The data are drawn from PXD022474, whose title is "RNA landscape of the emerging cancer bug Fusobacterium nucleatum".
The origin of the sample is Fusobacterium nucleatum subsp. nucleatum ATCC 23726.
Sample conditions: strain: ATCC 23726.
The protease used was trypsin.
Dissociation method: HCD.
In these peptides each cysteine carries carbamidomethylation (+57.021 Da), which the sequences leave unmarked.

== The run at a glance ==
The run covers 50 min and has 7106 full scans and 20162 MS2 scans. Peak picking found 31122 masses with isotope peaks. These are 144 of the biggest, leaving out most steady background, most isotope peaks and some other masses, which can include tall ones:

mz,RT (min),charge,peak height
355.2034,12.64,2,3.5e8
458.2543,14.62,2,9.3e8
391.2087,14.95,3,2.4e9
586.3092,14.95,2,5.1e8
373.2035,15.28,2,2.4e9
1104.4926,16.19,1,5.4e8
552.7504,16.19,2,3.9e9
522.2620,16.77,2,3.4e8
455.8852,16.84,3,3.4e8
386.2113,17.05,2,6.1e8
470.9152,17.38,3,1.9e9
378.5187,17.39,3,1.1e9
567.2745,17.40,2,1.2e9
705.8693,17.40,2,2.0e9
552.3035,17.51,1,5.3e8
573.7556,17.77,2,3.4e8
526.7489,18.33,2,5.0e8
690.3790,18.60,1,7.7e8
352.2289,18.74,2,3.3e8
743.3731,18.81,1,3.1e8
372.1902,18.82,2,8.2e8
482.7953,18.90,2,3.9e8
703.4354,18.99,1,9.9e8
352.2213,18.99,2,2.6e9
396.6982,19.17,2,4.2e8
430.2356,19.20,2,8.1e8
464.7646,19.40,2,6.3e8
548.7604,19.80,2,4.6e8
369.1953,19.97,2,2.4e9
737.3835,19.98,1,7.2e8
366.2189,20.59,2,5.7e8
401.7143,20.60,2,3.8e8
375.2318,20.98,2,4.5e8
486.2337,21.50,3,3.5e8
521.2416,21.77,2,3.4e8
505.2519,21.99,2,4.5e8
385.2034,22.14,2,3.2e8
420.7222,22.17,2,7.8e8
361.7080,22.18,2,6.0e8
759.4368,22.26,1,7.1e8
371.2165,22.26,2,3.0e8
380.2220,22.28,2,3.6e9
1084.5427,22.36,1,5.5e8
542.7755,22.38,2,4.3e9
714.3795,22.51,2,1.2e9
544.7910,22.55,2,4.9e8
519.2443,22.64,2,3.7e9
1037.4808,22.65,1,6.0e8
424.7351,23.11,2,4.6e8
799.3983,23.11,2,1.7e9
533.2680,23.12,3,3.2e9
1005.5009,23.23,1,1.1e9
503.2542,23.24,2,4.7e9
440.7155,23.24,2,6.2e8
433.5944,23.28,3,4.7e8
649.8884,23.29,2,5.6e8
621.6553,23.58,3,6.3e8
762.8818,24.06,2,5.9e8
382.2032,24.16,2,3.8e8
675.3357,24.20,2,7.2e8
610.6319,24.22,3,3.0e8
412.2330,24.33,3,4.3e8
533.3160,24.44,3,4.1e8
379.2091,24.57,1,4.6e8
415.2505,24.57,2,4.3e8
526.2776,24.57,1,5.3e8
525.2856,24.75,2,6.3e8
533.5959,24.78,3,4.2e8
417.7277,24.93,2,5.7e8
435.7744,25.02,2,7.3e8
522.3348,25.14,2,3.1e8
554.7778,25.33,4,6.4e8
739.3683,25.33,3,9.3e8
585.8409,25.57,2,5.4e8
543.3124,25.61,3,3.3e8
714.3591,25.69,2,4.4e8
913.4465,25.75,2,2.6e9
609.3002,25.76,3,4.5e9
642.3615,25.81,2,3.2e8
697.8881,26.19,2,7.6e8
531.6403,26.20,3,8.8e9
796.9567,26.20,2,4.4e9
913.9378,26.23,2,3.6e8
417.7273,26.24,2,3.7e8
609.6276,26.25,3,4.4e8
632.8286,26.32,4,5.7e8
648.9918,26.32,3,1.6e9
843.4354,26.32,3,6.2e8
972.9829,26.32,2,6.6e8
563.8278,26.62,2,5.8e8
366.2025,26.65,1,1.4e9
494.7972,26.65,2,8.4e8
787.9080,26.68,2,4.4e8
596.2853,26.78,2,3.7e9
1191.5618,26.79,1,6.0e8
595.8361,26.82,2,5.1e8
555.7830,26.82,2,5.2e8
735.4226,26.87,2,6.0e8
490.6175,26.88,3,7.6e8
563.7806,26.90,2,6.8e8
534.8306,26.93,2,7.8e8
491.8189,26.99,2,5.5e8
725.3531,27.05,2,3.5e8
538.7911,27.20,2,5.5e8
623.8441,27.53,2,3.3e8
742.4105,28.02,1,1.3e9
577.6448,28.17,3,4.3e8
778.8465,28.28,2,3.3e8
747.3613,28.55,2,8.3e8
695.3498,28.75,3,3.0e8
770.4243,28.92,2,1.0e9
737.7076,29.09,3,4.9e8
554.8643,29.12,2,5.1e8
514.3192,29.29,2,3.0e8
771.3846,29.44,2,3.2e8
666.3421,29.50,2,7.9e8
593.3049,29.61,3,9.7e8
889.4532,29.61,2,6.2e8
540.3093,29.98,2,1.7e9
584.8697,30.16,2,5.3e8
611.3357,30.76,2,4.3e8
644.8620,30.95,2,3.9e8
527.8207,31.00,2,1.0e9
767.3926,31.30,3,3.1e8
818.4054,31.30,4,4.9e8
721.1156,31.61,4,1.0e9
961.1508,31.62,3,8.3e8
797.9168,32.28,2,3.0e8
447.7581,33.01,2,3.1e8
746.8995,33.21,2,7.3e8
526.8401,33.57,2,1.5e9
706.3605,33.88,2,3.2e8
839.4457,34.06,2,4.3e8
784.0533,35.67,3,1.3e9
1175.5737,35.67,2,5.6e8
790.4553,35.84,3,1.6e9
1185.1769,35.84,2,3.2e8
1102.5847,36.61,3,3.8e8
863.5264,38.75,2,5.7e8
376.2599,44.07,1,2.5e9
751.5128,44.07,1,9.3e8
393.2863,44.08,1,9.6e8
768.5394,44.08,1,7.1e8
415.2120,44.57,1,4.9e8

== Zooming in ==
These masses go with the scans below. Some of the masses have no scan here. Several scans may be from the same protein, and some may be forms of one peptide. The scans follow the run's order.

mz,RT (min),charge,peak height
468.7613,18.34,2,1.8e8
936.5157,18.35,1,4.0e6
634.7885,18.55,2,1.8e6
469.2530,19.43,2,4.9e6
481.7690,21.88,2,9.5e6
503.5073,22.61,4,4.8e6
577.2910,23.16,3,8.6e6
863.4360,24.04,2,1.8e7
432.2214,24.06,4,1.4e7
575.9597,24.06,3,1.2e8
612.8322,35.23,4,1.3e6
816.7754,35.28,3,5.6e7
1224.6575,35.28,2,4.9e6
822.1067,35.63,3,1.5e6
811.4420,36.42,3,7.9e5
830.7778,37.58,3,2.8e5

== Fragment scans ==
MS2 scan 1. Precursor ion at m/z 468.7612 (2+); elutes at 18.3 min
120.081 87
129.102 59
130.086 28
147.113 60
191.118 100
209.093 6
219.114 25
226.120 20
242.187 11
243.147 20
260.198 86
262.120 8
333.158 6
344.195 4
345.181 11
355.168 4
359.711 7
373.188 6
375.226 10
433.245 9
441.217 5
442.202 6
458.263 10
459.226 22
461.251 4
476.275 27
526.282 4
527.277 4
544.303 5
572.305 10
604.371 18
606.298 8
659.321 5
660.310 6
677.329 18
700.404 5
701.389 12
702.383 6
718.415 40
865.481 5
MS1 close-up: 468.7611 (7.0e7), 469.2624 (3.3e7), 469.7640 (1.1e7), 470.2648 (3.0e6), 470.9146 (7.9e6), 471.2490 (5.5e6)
Matches:
* AFNKTDLK (firm)
Fragment annotation: Imm-F 120.081, y1-H2O 129.102, y1-NH3 130.086, y1 147.113, a2 191.118, b2 219.114, y2-H2O 242.187, NK internal 243.147, y2 260.198, FN internal 262.120, b3 333.158, NKT internal 344.195, KTD internal 345.181, y6^2+ 359.711, y3 375.226, y7^2+ 433.245, y4-H2O 458.263, NKTD internal 459.226, b4 461.251, y4 476.275, y5 604.371, b6-H2O 659.321, b6 677.329, y6-H2O 700.404, y6-NH3 701.389, y6 718.415, y7 865.481

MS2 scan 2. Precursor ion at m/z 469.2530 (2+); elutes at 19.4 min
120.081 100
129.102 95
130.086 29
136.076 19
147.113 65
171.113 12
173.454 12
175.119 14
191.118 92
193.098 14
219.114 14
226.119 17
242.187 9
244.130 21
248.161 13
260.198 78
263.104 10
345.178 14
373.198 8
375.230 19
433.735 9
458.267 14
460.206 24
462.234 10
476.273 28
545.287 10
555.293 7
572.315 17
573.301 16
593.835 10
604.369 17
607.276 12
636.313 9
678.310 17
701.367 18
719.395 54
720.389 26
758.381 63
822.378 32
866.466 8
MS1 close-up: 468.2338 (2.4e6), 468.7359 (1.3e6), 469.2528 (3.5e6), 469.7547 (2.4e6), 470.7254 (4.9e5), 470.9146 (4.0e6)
Relative to scan 1, the neutral mass is about 0.98 Da heavier. The peaks in common include that scan's b2, y1, y2, y3, y4 and y5. Shifted by that mass, divided by the ion's charge: that scan's b4 to 462.234, b6 to 678.310, y6 to 719.395, y7 to 866.466, y7^2+ to 433.735.
Matches:
* AFN(deam)KTDLK (firm)
Fragment annotation: Imm-F 120.081, y1-H2O 129.102, y1-NH3 130.086, y1 147.113, a2 191.118, b2 219.114, y2-H2O 242.187, N(deam)K internal 244.130, y2 260.198, FN(deam) internal 263.104, N(deam)KT internal 345.178, y3 375.230, y7^2+ 433.735, y4-H2O 458.267, N(deam)KTD internal 460.206, b4 462.234, y4 476.273, y5 604.369, b6 678.310, y6 719.395, y7 866.466

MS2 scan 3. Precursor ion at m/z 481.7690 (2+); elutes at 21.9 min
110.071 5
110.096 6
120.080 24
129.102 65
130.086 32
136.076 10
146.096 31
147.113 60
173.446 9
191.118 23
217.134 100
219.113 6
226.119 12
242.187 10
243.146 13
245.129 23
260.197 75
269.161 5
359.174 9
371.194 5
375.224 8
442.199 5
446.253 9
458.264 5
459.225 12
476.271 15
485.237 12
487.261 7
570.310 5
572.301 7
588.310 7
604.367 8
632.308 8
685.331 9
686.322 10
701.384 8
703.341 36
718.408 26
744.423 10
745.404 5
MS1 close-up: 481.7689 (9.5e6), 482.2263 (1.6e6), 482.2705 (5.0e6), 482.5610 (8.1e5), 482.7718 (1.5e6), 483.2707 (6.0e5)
Against scan 1, the neutral mass is about 26.02 Da heavier. The peaks in common include scan 1's y1, y2, y3, y4, y5 and y6. Shifted by that mass: that scan's b2 to 245.129, b3 to 359.174, b4 to 487.261, b6 to 703.341.
Matches:
* (+26)-AFNKTDLK (good)
Fragment annotation: Imm-F 120.080, y1-H2O 129.102, y1-NH3 130.086, y1 147.113, a2 217.134, y2-H2O 242.187, NK internal 243.146, b2 245.129, y2 260.197, b3 359.174, y3 375.224, y4-H2O 458.264, y4 476.271, b4 487.261, b5-H2O 570.310, b5 588.310, y5 604.367, b6-H2O 685.331, b6-NH3 686.322, y6-NH3 701.384, b6 703.341, y6 718.408

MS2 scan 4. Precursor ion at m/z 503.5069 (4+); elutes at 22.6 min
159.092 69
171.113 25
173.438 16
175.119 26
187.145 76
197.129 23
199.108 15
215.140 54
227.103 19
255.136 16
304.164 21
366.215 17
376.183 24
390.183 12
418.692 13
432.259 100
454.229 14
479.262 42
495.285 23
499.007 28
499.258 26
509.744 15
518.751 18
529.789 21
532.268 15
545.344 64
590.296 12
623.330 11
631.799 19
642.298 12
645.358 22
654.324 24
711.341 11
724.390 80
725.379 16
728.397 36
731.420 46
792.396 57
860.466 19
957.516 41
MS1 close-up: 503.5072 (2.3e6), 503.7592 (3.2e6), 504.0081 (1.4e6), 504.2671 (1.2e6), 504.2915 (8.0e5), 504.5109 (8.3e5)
Matches:
* ELCKEHGVTPEWIKER (firm)
Fragment annotation: Imm-W 159.092, TP-CO internal 171.113, y1 175.119, TP internal 199.108, a2 215.140, PE internal 227.103, y2 304.164, y5^2+ 366.215, b6-H2O^2+ 390.183, b7-H2O^2+ 418.692, y3 432.259, y7^2+ 479.262, parent-H2O^4+ 499.007, parent-NH3^4+ 499.258, b9-H2O^2+ 518.751, y8^2+ 529.789, y4 545.344, y14^3+ 590.296, b11-H2O^2+ 631.799, b5-H2O 642.298, y5 731.420, y6 860.466, y7 957.516

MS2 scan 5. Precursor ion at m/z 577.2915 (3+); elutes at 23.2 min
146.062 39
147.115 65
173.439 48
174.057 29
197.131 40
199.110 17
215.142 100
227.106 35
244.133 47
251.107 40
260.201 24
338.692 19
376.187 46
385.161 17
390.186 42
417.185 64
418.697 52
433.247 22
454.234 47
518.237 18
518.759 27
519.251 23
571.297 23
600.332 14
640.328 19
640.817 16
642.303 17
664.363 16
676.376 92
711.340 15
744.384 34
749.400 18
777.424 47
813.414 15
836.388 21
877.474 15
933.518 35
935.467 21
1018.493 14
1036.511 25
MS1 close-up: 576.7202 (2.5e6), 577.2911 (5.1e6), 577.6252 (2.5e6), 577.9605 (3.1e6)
Matches:
* ELCKEHGVTPEW(kyn)IK (good)
Fragment annotation: y1 147.115, TP internal 199.110, a2 215.142, PE internal 227.106, y2 260.201, y5^2+ 338.692, b3-H2O 385.161, b6-H2O^2+ 390.186, PEW(kyn) internal 417.185, b7-H2O^2+ 418.697, y3-NH3 433.247, b9-H2O^2+ 518.759, b9-NH3^2+ 519.251, parent-H2O^3+ 571.297, b5-H2O 642.303, y11^2+ 664.363, y5 676.376, y12^2+ 744.384, y6 777.424, b7-H2O 836.388, y8 933.518, b9-H2O 1036.511

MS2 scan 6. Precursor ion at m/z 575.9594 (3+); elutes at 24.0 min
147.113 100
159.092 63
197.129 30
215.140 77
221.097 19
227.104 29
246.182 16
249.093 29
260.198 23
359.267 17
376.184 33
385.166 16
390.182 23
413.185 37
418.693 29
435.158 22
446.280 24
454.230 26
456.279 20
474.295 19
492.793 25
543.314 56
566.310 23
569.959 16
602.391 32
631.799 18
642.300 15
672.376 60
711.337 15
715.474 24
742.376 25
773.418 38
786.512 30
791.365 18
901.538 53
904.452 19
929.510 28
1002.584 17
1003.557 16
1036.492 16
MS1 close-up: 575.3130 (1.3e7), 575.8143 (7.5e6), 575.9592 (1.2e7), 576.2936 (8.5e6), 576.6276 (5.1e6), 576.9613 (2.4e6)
Compared with scan 5, the neutral mass is about 4.00 Da lighter. The peaks in common include that scan's y1 and y2. Shifted by that mass, divided by the ion's charge: that scan's y5 to 672.376, y6 to 773.418, y8 to 929.510, y12^2+ to 742.376.
Matches:
* ELCKEHGVTPEWIK (firm)
Fragment annotation: y1 147.113, Imm-W 159.092, a2 215.140, PE internal 227.104, y2 260.198, b6-H2O^2+ 390.182, PEW internal 413.185, b7-H2O^2+ 418.693, y3 446.280, parent-H2O^3+ 569.959, b11-H2O^2+ 631.799, b5-H2O 642.300, y5 672.376, y12^2+ 742.376, y6 773.418, y8 929.510, b9-H2O 1036.492

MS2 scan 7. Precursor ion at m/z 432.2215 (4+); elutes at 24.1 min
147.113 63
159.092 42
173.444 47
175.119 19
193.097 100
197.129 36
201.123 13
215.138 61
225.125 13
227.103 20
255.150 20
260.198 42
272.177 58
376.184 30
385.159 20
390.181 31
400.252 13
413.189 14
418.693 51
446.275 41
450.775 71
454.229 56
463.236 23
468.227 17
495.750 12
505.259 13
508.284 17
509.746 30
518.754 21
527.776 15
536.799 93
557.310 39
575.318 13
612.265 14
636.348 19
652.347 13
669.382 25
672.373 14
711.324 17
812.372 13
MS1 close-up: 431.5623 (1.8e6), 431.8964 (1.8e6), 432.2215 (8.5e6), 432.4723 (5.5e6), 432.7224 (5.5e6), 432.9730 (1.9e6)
The same neutral mass as scan 6, in a different charge state and at about the same time. The peaks in common include scan 6's y1, y2, y3 and y5.
Matches:
* ELCKEHGVTPEWIK (good)
Fragment annotation: y1 147.113, Imm-W 159.092, a2 215.138, b2-H2O 225.125, y2 260.198, b3-H2O 385.159, b6-H2O^2+ 390.181, b7-H2O^2+ 418.693, y3 446.275, b8-H2O^2+ 468.227, b9-H2O^2+ 518.754, y4-H2O 557.310, y4 575.318, y5 672.373

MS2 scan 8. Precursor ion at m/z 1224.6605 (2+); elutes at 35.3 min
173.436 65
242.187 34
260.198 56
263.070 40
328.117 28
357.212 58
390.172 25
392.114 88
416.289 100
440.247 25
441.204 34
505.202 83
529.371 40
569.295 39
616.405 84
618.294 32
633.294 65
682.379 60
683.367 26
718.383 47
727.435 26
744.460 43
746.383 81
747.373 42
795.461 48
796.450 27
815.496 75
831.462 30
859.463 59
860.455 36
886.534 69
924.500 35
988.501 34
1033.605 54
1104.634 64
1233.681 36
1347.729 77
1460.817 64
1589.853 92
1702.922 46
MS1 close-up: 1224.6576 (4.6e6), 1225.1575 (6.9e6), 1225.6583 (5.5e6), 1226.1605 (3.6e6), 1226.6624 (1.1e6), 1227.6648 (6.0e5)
Matches:
* LKDM(ox)ELIELNEAFAAQSLGVIK (firm)
Fragment annotation: b2 242.187, y2 260.198, DM(ox) internal 263.070, b3 357.212, M(ox)EL internal 390.172, DM(ox)E internal 392.114, y4 416.289, y5 529.371, b5-CH4SO 569.295, y6 616.405, b5 633.294, b6-CH4SO 682.379, a6 718.383, y7-NH3 727.435, y7 744.460, b6 746.383, b7-CH4SO 795.461, y8 815.496, a7 831.462, b7 859.463, y9 886.534, b8-CH4SO 924.500, b8 988.501, y10 1033.605, y11 1104.634, y12 1233.681, y13 1347.729, y14 1460.817, y15 1589.853, y16 1702.922

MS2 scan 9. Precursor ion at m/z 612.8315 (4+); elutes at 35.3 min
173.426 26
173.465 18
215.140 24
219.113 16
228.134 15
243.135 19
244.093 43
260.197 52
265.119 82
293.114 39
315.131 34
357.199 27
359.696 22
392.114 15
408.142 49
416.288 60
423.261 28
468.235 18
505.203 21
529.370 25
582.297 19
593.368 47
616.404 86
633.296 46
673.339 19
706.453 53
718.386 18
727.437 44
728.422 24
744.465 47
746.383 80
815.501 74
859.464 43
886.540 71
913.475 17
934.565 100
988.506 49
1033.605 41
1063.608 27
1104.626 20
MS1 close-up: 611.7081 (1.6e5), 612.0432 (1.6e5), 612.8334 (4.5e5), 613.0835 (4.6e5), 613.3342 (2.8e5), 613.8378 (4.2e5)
The same neutral mass as scan 8, at another charge and at about the same time. Shared peaks include scan 8's y2, y4, y5, y6, y7, y8, y9 and y10.
Matches:
* LKDM(ox)ELIELNEAFAAQSLGVIK (firm)
Fragment annotation: EL-CO internal 215.140, AF internal 219.113, LN internal 228.134, EL internal 243.135, NE internal 244.093, y2 260.197, NEA internal 315.131, DM(ox)E internal 392.114, y4 416.288, y5 529.370, y6 616.404, b5 633.296, a6 718.386, y7-NH3 727.437, y7 744.465, b6 746.383, y8 815.501, b7 859.464, y9 886.540, b8 988.506, y10 1033.605

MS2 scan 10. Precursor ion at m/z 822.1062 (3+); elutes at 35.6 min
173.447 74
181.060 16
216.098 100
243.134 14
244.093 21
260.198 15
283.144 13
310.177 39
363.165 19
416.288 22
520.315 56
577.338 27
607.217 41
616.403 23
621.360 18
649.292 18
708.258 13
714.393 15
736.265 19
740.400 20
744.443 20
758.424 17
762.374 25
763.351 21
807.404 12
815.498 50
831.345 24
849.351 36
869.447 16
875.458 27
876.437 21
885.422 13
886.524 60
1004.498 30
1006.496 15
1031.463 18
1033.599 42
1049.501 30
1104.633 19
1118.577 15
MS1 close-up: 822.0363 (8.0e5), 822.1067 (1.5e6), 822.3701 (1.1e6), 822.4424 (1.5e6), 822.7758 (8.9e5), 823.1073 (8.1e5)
Against scan 8, this peptide measures about 15.99 Da heavier. Shared peaks include that scan's y2, y4, y6, y8, y9, y10 and y11. Shifted by that mass: that scan's b5 to 649.292, b6 to 762.374, b7 to 875.458, b8 to 1004.498.
Matches:
* LKDM(diox)ELIELNEAFAAQSLGVIK (good)
Fragment annotation: y2 260.198, y4 416.288, y6 616.403, b5 649.292, b6 762.374, y8 815.498, b7 875.458, y9 886.524, b8 1004.498, y10 1033.599, y11 1104.633

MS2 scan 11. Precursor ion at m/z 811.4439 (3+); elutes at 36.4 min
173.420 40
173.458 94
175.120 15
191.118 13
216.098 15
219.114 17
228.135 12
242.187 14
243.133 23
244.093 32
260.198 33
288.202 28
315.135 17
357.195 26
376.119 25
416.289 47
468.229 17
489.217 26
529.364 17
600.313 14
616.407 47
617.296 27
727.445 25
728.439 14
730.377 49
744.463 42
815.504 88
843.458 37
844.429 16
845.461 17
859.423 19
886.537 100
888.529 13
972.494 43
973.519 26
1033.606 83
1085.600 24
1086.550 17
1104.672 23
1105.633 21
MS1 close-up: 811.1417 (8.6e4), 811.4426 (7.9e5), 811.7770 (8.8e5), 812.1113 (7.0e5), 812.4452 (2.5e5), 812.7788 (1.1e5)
Relative to scan 9, this peptide measures about 15.99 Da lighter. Shared peaks include scan 9's y2, y4, y5, y6, y7, y8, y9 and y10. Moved by the same mass: scan 9's b5 to 617.296, b7 to 843.458.
Matches:
* LKDMELIELNEAFAAQSLGVIK (firm)
Fragment annotation: AF-CO internal 191.118, QS internal 216.098, AF internal 219.114, LN internal 228.135, b2 242.187, EL internal 243.133, NE internal 244.093, y2 260.198, DME internal 376.119, y4 416.289, y5 529.364, b10^2+ 600.313, y6 616.407, b5 617.296, y7-NH3 727.445, b6 730.377, y7 744.463, y8 815.504, b7 843.458, y9 886.537, b8 972.494, y10 1033.606, b9 1085.600

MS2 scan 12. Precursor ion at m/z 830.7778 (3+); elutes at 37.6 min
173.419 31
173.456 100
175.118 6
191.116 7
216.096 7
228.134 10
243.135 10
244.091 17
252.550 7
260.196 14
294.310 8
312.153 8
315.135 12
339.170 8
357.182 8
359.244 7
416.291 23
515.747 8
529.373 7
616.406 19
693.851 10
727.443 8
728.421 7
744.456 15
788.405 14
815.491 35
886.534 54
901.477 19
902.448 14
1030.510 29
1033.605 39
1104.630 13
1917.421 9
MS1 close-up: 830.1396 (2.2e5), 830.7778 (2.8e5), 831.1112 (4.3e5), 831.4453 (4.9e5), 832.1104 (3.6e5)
Compared with scan 8, this peptide measures about 42.01 Da heavier. Shared peaks include scan 8's y4, y5, y6, y7, y8, y9, y10 and y11. Shifted by that mass: scan 8's b7 to 901.477, b8 to 1030.510.
Matches:
* (ac)-LKDM(ox)ELIELNEAFAAQSLGVIK (fair)
Fragment annotation: QS internal 216.096, LN internal 228.134, EL internal 243.135, NE internal 244.091, y2 260.196, y4 416.291, y5 529.373, y6 616.406, b11^2+ 693.851, y7-NH3 727.443, y7 744.456, y8 815.491, y9 886.534, b7 901.477, b8 1030.510, y10 1033.605, y11 1104.630

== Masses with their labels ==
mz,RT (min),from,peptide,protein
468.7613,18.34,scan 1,AFNKTDLK,atoB
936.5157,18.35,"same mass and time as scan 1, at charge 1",AFNKTDLK,atoB
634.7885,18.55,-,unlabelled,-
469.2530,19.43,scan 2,AFN(deam)KTDLK,atoB
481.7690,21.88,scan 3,(+26)-AFNKTDLK,atoB
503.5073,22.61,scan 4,ELCKEHGVTPEWIKER,atoB
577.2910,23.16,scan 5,ELCKEHGVTPEW(kyn)IK,atoB
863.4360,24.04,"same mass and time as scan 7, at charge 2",ELCKEHGVTPEWIK,atoB
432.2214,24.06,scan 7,ELCKEHGVTPEWIK,atoB
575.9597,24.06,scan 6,ELCKEHGVTPEWIK,atoB
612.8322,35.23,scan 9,LKDM(ox)ELIELNEAFAAQSLGVIK,atoB
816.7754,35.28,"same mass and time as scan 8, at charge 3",LKDM(ox)ELIELNEAFAAQSLGVIK,atoB
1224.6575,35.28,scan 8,LKDM(ox)ELIELNEAFAAQSLGVIK,atoB
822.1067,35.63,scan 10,LKDM(diox)ELIELNEAFAAQSLGVIK,atoB
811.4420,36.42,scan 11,LKDMELIELNEAFAAQSLGVIK,atoB
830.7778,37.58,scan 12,(ac)-LKDM(ox)ELIELNEAFAAQSLGVIK (uncertain),"atoB, if the peptide is right"

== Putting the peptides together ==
- Scans 1, 2, 3, 4, 5, 6, 7, 8, 9, 10 and 11: 4 peptides of Acetyl-CoA C-acetyltransferase (atoB, D5RE94). These scans cover residues 300-345 of its 402 residues. Scan 12 may belong here too.